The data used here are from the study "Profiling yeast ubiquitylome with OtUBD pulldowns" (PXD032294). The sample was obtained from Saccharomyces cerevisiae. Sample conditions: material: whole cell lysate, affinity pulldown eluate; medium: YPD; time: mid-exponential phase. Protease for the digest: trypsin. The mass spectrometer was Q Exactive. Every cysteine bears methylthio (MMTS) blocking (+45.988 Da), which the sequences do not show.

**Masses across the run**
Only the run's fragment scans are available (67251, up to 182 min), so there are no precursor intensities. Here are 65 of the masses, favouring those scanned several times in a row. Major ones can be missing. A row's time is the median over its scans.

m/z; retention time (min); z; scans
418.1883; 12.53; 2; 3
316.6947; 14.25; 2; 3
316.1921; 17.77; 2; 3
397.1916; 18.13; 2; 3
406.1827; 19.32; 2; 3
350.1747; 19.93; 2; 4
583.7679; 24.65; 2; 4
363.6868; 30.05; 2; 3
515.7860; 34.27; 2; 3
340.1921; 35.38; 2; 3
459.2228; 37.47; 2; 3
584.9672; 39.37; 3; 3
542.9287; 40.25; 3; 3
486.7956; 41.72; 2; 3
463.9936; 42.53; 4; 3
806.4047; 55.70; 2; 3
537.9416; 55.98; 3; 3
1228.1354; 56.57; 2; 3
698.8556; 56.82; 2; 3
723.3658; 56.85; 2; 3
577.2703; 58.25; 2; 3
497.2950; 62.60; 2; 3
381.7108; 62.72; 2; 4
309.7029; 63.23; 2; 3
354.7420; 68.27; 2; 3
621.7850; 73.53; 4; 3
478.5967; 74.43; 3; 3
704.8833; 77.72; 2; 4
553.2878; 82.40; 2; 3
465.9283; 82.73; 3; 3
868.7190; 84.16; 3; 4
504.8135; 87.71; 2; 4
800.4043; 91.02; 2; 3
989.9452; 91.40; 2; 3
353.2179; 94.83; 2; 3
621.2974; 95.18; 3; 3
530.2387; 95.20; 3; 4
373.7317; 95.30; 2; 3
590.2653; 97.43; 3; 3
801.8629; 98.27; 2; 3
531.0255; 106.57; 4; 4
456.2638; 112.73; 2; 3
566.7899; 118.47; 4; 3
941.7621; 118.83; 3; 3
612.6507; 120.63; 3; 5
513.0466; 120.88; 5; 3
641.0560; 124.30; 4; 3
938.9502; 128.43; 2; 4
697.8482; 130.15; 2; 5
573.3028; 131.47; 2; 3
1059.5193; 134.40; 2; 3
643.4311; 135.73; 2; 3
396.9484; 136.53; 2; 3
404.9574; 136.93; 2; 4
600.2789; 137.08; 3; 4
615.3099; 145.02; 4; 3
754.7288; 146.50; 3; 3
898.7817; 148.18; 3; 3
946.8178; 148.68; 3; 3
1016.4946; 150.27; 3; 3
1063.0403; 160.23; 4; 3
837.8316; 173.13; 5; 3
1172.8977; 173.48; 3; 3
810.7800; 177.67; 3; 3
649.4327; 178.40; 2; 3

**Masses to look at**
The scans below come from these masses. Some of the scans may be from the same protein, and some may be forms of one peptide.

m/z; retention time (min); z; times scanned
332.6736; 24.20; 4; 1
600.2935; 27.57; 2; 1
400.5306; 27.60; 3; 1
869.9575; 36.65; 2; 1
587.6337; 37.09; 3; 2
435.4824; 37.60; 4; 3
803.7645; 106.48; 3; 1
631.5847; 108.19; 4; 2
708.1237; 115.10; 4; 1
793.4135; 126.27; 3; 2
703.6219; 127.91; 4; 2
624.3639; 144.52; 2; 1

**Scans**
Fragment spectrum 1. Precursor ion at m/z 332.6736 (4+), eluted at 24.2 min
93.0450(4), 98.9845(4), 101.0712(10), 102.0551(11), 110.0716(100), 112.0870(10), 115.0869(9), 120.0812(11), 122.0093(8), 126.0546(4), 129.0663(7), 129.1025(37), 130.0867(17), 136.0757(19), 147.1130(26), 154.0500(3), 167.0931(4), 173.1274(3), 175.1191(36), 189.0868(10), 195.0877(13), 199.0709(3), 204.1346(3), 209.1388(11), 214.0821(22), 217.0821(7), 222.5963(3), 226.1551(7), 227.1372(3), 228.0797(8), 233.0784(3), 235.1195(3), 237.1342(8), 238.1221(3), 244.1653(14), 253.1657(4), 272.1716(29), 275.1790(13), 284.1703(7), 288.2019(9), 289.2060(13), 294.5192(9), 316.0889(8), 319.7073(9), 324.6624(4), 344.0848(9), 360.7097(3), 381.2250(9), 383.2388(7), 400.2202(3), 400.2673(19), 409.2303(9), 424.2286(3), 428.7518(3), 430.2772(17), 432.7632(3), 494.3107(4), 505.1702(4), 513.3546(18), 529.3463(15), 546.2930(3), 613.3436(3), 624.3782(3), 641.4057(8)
Assignment: KCGHTNQLRPK - 0.99
Source protein: Ubiquitin-ribosomal protein eL40A fusion protein (RPL40A, P0CH08)
Peaks accounted for:
y1	147.1130
y2	244.1653
y3	400.2673
y4	513.3546
y5	641.4057
y7^2+	428.7518
y1-18	129.1025
y1-17	130.0867
y2-18	226.1551
y2-17	227.1372
y3-17	383.2388
y5-17	624.3782
b4-17^2+	228.0797
internal-CGH	344.0848
immonium Q	101.0712
immonium H	110.0716
immonium R-17	112.0870

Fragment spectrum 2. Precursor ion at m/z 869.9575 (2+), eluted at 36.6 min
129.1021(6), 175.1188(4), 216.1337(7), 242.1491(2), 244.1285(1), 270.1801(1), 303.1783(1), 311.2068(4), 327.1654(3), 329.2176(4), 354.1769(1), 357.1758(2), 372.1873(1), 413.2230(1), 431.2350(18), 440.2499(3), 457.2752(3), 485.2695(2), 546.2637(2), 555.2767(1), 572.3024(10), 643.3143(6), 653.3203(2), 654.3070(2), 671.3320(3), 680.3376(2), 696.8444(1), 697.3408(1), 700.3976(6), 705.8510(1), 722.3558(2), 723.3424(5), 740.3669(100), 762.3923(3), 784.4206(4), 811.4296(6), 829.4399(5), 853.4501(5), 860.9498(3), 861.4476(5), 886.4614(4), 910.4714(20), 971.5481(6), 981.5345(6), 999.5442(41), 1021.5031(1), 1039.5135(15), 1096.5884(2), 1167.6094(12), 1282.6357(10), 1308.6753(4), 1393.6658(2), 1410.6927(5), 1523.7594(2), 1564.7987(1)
Assignment: SKIQDKEGIPPDQQR - 0.99
Source protein: Ubiquitin-ribosomal protein eL40A fusion protein (RPL40A, P0CH08) (or a close relative)
Peaks accounted for:
y1	175.1188
y2	303.1783
y3	431.2350
y4	546.2637
y5	643.3143
y6	740.3669
y7	853.4501
y8	910.4714
y9	1039.5135
y10	1167.6094
y11	1282.6357
y12	1410.6927
y12^2+	705.8510
y13^2+	762.3923
b2	216.1337
b3	329.2176
b4	457.2752
b5	572.3024
b6	700.3976
b7	829.4399
b8	886.4614
b9	999.5442
b10	1096.5884
b12	1308.6753
b14	1564.7987
y3-18	413.2230
y6-18	722.3558
y6-17	723.3424
y9-18	1021.5031
y12-17	1393.6658
y12-18^2+	696.8444
y12-17^2+	697.3408
b3-18	311.2068
b4-17	440.2499
b5-17	555.2767
b7-18	811.4296
b9-18	981.5345
a9	971.5481
prec-18^2+	860.9498
prec-17^2+	861.4476
internal-IQ	242.1491
internal-DK	244.1285
internal-IQD	357.1758
internal-QDK	372.1873
internal-KIQD	485.2695

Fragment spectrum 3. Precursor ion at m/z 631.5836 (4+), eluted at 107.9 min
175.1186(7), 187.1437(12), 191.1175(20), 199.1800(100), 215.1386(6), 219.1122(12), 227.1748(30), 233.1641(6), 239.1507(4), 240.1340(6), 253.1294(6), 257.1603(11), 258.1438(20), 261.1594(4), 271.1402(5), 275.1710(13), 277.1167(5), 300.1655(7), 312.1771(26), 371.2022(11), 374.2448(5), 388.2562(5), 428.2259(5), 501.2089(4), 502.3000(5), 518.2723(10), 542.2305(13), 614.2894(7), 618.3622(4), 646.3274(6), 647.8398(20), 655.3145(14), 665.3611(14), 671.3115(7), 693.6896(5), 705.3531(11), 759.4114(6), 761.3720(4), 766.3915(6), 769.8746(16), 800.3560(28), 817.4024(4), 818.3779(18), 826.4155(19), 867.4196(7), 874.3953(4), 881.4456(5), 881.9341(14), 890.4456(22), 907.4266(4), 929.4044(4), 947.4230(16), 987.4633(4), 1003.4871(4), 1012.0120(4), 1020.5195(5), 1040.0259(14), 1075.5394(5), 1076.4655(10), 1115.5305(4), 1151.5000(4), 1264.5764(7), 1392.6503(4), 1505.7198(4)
Assignment: LIFAGK(glut)QLEDGRTLSDYNIQK - 0.90
Source protein: Ubiquitin-ribosomal protein eL40A fusion protein (RPL40A, P0CH08) (or a close relative)
Peaks accounted for:
y2	275.1710
y3	388.2562
y5	665.3611
y7	867.4196
y11^2+	647.8398
y12^2+	705.3531
y13^2+	769.8746
y14^2+	826.4155
y15^2+	890.4456
y17^2+	1040.0259
y18^2+	1075.5394
y19^3+	766.3915
b2	227.1748
b3	374.2448
b5	502.3000
y2-18	257.1603
y2-17	258.1438
y15-18^2+	881.4456
y15-17^2+	881.9341
a2	199.1800
internal-TL-28	187.1437
internal-FA-28	191.1175
internal-TL	215.1386
internal-FA	219.1122
internal-IF-28	233.1641
internal-IF	261.1594

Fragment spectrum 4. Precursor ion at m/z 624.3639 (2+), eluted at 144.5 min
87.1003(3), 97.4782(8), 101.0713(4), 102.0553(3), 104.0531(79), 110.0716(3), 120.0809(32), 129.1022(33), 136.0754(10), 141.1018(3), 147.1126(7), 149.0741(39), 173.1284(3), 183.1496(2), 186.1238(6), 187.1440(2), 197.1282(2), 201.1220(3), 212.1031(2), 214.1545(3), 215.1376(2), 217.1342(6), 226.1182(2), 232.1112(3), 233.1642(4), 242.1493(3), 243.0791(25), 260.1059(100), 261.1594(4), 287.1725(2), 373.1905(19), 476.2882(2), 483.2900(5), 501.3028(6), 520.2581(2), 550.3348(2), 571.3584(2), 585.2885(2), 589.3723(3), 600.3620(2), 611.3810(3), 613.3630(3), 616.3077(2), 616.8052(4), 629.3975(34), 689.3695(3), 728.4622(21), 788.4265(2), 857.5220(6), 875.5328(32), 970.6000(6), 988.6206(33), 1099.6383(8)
Assignment: MQIFVKTLT(-h2o)GK - 0.65 or MQIFVKT(-h2o)LTGK - 0.20
Source protein: Ubiquitin-ribosomal protein eL40A fusion protein (RPL40A, P0CH08) (or a close relative), if the peptide is right
Fragments explained for the leading candidate:
y1	147.1126
y3	287.1725
y5	501.3028
y6	629.3975
y7	728.4622
y8	875.5328
y9	988.6206
b2	260.1059
b3	373.1905
b4	520.2581
y1-18	129.1022
y2-18	186.1238
y5-18	483.2900
y5-18^2+	242.1493
y6-18	611.3810
y8-18	857.5220
y9-18	970.6000
b2-17	243.0791
a2	232.1112
internal-TL-28	187.1440
internal-LT(-h2o)	197.1282
internal-TL	215.1376
internal-IF-28	233.1642
internal-IF	261.1594
internal-FVKT	476.2882
immonium Q	101.0713
immonium M	104.0531
immonium F	120.0809

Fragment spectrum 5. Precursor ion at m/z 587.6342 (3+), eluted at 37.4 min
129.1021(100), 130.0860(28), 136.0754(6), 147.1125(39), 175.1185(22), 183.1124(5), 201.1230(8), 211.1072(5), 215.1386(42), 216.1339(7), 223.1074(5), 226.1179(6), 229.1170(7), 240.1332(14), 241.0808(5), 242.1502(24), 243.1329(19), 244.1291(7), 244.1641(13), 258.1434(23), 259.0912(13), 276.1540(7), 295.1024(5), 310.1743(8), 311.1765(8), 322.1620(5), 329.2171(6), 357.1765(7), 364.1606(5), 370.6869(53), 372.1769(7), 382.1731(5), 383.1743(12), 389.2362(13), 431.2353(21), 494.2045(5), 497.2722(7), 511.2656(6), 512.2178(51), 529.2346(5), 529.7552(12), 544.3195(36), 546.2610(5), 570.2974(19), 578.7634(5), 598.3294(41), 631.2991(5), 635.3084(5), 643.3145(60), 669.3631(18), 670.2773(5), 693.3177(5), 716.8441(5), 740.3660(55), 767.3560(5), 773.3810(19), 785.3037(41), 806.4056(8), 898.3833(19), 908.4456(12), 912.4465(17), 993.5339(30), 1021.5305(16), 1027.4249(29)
Relative to scan 2, this peptide measures about 21.98 Da heavier. Recurring here: scan 2's b2, b3, y1, y3, y4, y5 and y6. Moved by the same mass, divided by the ion's charge: scan 2's b8 to 908.4456, b9 to 1021.5305, y12^2+ to 716.8441, y13^2+ to 773.3810.
Assignment: SKIQDKEGIPPDQQR, carrying a sodium ion in place of a proton (+21.982 Da) at an undetermined site - 0.90
Source protein: Ubiquitin-ribosomal protein eL40A fusion protein (RPL40A, P0CH08) (or a close relative)
Peaks accounted for:
y1	175.1185
y3	431.2353
y4	546.2610
y5	643.3145
y5^2+	322.1620
y6	740.3660
y6^2+	370.6869
y12^2+	716.8441
y13^2+	773.3810
b2	216.1339
b3	329.2171
b8	908.4456
b9	1021.5305
b9^2+	511.2656
y4-17	529.2346
a9	993.5339
internal-IQD	357.1765

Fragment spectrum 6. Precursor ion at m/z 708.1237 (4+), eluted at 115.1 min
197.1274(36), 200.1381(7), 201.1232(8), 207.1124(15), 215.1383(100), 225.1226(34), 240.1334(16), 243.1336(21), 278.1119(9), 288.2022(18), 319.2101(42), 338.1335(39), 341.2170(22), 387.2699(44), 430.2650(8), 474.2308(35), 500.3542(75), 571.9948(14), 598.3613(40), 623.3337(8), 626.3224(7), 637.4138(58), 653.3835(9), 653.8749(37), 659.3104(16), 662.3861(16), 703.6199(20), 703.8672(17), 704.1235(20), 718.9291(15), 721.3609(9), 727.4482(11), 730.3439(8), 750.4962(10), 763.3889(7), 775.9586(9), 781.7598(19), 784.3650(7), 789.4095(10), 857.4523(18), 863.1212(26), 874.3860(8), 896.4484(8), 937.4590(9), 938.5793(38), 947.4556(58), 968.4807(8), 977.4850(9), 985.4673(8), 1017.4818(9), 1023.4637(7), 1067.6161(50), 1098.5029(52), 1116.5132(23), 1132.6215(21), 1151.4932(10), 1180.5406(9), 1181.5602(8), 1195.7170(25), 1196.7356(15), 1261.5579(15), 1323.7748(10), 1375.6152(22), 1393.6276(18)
Assignment: Q(deam)LEDGRTLSDYNIQKESTLHLVLR - 0.95
Source protein: Ubiquitin-ribosomal protein eL40A fusion protein (RPL40A, P0CH08) (or a close relative)
Peaks accounted for:
y2	288.2022
y3	387.2699
y4	500.3542
y5	637.4138
y5^2+	319.2101
y6	750.4962
y8	938.5793
y9	1067.6161
y10	1195.7170
y10^2+	598.3613
y11	1323.7748
y11^2+	662.3861
y12^2+	718.9291
y13^2+	775.9586
y14^3+	571.9948
y20^3+	781.7598
y22^3+	863.1212
b2	243.1336
b10	1116.5132
b12	1393.6276
y11-18^2+	653.3835
y11-17^2+	653.8749
b2-18	225.1226
b8-18	896.4484
b10-18	1098.5029
b11-18	1261.5579
b12-18	1375.6152
b16-18^2+	937.4590
a2	215.1383
prec-18^4+	703.6199
prec-17^4+	703.8672
internal-LS	201.1232
internal-YN	278.1119
prec-17^4+ isotope	704.1235

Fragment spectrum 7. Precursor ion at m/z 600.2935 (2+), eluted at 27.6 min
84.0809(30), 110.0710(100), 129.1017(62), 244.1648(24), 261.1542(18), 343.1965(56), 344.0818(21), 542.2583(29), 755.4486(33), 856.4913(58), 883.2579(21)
Assignment: CGHTNQLRPK - 0.90
Source protein: Ubiquitin-ribosomal protein eL40A fusion protein (RPL40A, P0CH08)
Peaks accounted for:
y2	244.1648
y6	755.4486
y7	856.4913
b3	344.0818
y1-18	129.1017
immonium K-17	84.0809
immonium H	110.0710

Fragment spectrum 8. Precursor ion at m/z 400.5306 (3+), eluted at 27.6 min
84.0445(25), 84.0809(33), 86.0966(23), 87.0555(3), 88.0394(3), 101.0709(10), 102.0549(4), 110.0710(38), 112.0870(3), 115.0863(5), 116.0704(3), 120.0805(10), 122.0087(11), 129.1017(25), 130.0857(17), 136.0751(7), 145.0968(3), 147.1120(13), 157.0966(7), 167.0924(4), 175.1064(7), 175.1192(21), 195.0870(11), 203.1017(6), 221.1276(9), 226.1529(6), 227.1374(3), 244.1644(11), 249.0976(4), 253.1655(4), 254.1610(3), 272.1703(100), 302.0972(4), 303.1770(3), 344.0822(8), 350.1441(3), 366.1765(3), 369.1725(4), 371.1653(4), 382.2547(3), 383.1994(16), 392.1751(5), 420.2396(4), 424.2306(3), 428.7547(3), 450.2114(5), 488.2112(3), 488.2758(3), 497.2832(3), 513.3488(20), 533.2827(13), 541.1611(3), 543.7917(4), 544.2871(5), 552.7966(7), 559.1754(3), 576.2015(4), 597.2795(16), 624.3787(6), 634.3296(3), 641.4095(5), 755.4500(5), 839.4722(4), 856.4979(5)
The same neutral mass as scan 7, at another charge and at about the same time. Shared peaks include scan 7's b3, y2, y6 and y7.
Assignment: CGHTNQLRPK - 0.99
Source protein: Ubiquitin-ribosomal protein eL40A fusion protein (RPL40A, P0CH08)
Peaks accounted for:
y1	147.1120
y2	244.1644
y4	513.3488
y5	641.4095
y6	755.4500
y7	856.4979
y7^2+	428.7547
y8^2+	497.2832
b3	344.0822
b5	559.1754
y1-18	129.1017
y1-17	130.0857
y2-18	226.1529
y2-17	227.1374
y3-18	382.2547
y5-17	624.3787
y7-17	839.4722
y7-17^2+	420.2396
y8-18^2+	488.2758
b5-18	541.1611
a1	122.0087
immonium Q-17	84.0445
immonium K-17	84.0809
immonium L/I	86.0966
immonium N	87.0555
immonium Q	101.0709
immonium H	110.0710
immonium R-17	112.0870

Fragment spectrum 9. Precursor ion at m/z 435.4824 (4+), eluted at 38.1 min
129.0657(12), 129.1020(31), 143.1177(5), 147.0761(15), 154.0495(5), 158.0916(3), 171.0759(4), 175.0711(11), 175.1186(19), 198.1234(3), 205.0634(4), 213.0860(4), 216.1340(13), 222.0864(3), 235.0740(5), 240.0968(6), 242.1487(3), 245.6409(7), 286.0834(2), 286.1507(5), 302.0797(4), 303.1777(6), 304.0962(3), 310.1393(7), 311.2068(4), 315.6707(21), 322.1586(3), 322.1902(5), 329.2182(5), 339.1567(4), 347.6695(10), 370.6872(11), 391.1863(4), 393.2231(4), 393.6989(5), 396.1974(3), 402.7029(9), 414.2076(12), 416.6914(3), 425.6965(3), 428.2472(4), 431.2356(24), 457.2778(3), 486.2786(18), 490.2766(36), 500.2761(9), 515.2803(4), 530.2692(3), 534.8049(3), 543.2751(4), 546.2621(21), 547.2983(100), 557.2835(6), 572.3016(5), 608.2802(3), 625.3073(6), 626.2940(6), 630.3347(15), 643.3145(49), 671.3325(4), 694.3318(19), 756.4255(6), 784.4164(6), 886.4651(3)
Same neutral mass as scan 2, at another charge. Recurring here: scan 2's b4, b5, b8, y1, y2, y3, y4 and y5.
Assignment: SKIQDKEGIPPDQQR - 0.99
Source protein: Ubiquitin-ribosomal protein eL40A fusion protein (RPL40A, P0CH08) (or a close relative)
Peaks accounted for:
y1	175.1186
y2	303.1777
y3	431.2356
y4	546.2621
y5	643.3145
y5^2+	322.1586
y6^2+	370.6872
b2	216.1340
b3	329.2182
b4	457.2778
b5	572.3016
b8	886.4651
b9^2+	500.2761
y1-17	158.0916
y2-17	286.1507
y3-17	414.2076
y5-18	625.3073
y5-17	626.2940
b2-18	198.1234
b3-18	311.2068
internal-PPD	310.1393
internal-KEGI	428.2472

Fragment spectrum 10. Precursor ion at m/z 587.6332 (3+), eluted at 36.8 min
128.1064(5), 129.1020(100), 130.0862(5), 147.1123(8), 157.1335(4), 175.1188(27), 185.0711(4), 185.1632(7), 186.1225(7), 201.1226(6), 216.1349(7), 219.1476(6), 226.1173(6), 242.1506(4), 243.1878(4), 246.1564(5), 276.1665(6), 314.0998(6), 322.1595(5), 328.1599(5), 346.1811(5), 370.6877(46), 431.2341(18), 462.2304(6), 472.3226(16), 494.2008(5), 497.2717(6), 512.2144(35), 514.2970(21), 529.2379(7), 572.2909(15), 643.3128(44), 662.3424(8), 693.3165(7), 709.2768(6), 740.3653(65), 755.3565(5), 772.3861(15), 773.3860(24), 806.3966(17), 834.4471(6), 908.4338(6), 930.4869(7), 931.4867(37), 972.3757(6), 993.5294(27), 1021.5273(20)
Assignment: SKIQDKEGIPPDQQR, carrying a sodium ion in place of a proton (+21.982 Da) at an undetermined site - 0.40
Source protein: Ubiquitin-ribosomal protein eL40A fusion protein (RPL40A, P0CH08) (or a close relative), if the peptide is right
Peaks accounted for:
y1	175.1188
y3	431.2341
y5	643.3128
y5^2+	322.1595
y6	740.3653
y6^2+	370.6877
y13^2+	773.3860
b2	216.1349
b8	908.4338
b9	1021.5273
y4-17	529.2379
a9	993.5294

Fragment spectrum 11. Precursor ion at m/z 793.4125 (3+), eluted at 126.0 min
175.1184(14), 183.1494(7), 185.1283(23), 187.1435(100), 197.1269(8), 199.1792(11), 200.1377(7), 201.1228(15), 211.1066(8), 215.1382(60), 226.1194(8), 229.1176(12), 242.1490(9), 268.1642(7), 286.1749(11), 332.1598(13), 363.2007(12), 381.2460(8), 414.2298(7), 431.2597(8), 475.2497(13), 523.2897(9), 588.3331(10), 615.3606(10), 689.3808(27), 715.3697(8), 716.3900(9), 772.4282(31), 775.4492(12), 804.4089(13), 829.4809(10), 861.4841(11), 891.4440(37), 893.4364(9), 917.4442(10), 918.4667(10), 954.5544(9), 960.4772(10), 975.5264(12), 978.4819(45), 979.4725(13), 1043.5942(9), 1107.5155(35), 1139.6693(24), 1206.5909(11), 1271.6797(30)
Assignment: TLTGK(glut)TITLEVESSDTIDNVK - 0.90
Source protein: Ubiquitin-ribosomal protein eL40A fusion protein (RPL40A, P0CH08) (or a close relative)
Peaks accounted for:
y4	475.2497
y5	588.3331
y6	689.3808
y7	804.4089
y8	891.4440
y9	978.4819
y10	1107.5155
y11	1206.5909
b2	215.1382
b6	716.3900
b7	829.4809
b9	1043.5942
y9-18	960.4772
b2-18	197.1269
a2	187.1435
internal-EV-28	201.1228
internal-EV-18	211.1066
internal-EV	229.1176

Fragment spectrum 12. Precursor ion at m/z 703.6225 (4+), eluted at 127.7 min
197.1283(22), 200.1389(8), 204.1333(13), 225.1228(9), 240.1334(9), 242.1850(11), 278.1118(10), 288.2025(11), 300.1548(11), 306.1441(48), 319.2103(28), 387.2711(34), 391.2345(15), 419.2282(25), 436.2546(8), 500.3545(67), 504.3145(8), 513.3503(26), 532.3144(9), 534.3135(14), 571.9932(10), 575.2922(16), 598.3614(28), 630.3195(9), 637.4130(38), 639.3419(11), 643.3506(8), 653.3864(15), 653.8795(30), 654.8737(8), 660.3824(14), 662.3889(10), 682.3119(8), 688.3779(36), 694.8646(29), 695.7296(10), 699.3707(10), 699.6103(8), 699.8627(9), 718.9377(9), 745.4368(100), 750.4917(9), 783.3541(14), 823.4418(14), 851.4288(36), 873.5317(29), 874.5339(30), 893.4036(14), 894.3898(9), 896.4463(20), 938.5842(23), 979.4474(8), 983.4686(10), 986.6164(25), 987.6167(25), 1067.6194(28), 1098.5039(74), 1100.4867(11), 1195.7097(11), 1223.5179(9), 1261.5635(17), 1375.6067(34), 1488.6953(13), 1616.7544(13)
Compared with scan 6, the neutral mass is about 18.00 Da lighter. The peaks in common include that scan's y6, y8, y9, y10, y10^2+, y11^2+, y12^2+ and y14^3+. Moved by the same mass: scan 6's b2 to 225.1228, b10 to 1098.5039, b12 to 1375.6067.
Assignment: (pyro)-QLEDGRTLSDYNIQKESTLHLVLR - 0.99
Source protein: Ubiquitin-ribosomal protein eL40A fusion protein (RPL40A, P0CH08) (or a close relative)
Peaks accounted for:
y2	288.2025
y3	387.2711
y4	500.3545
y5	637.4130
y5^2+	319.2103
y6	750.4917
y8	938.5842
y9	1067.6194
y9^2+	534.3135
y10	1195.7097
y10^2+	598.3614
y11^2+	662.3889
y12^2+	718.9377
y14^3+	571.9932
y16^3+	639.3419
b2	225.1228
b6	682.3119
b7	783.3541
b8	896.4463
b9	983.4686
b10	1098.5039
b11	1261.5635
b12	1375.6067
b13	1488.6953
b14	1616.7544
y11-18^2+	653.3864
y11-17^2+	653.8795
a2	197.1283
prec-17^4+	699.3707
internal-YN	278.1118

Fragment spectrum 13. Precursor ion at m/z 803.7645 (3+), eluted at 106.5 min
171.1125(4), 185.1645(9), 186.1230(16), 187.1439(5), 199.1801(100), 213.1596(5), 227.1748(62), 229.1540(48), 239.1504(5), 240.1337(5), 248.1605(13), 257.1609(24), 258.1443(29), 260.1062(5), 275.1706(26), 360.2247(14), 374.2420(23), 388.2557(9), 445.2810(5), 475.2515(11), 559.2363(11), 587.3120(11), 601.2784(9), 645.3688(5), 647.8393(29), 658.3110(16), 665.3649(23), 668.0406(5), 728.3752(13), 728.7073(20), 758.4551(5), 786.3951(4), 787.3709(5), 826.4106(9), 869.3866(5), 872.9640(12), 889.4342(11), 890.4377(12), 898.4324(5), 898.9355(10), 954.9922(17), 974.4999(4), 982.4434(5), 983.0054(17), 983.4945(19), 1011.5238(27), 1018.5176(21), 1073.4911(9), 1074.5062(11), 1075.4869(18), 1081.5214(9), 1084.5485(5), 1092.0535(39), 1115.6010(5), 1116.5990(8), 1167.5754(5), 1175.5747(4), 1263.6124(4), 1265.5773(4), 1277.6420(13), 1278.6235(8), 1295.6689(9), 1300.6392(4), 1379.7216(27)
Against scan 3, the neutral mass is about 114.03 Da lighter. Shared peaks include scan 3's b2, b3, y2, y3, y5, y11^2+, y14^2+ and y15^2+. Shifted by that mass, divided by the ion's charge: that scan's y17^2+ to 983.0054, y18^2+ to 1018.5176, y19^3+ to 728.3752.
Assignment: LIFAGKQLEDGRTLSDYNIQK - 0.90
Source protein: Ubiquitin-ribosomal protein eL40A fusion protein (RPL40A, P0CH08) (or a close relative)
Peaks accounted for:
y2	275.1706
y3	388.2557
y5	665.3649
y11^2+	647.8393
y14^2+	826.4106
y15^2+	890.4377
y17^2+	983.0054
y18^2+	1018.5176
y19^2+	1092.0535
y19^3+	728.3752
b2	227.1748
b3	374.2420
b4	445.2810
b7	758.4551
b10	1115.6010
b16^2+	872.9640
b18^2+	1011.5238
y2-18	257.1609
y2-17	258.1443
y11-17	1277.6420
y17-17^2+	974.4999
a2	199.1801
internal-GK	186.1230
y19^3+ isotope	728.7073

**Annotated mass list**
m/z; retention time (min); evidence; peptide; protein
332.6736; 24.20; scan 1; KCGHTNQLRPK; RPL40A
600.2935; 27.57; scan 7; CGHTNQLRPK; RPL40A
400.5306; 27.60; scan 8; CGHTNQLRPK; RPL40A
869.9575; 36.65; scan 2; SKIQDKEGIPPDQQR; RPL40A (or a close relative)
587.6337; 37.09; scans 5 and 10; SKIQDKEGIPPDQQR and a sodium ion in place of a proton (+21.982 Da), position not fixed by the fragments; RPL40A (or a close relative)
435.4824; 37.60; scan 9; SKIQDKEGIPPDQQR; RPL40A (or a close relative)
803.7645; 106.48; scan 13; LIFAGKQLEDGRTLSDYNIQK; RPL40A (or a close relative)
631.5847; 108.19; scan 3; LIFAGK(glut)QLEDGRTLSDYNIQK; RPL40A (or a close relative)
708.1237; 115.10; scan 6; Q(deam)LEDGRTLSDYNIQKESTLHLVLR; RPL40A (or a close relative)
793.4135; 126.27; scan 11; TLTGK(glut)TITLEVESSDTIDNVK; RPL40A (or a close relative)
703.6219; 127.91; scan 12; (pyro)-QLEDGRTLSDYNIQKESTLHLVLR; RPL40A (or a close relative)
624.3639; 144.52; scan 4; MQIFVKTLT(-h2o)GK (uncertain); RPL40A (or a close relative), if the peptide is right

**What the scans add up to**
- Scans 1, 2, 3, 5, 6, 7, 8, 9, 11, 12 and 13: 6 peptides of Ubiquitin-ribosomal protein eL40A fusion protein (RPL40A, P0CH08). These scans cover residues 7-72 and 114-124 of its 128 residues. 4 of the peptides could also come from a close relative. Scans 4 and 10 may belong here too.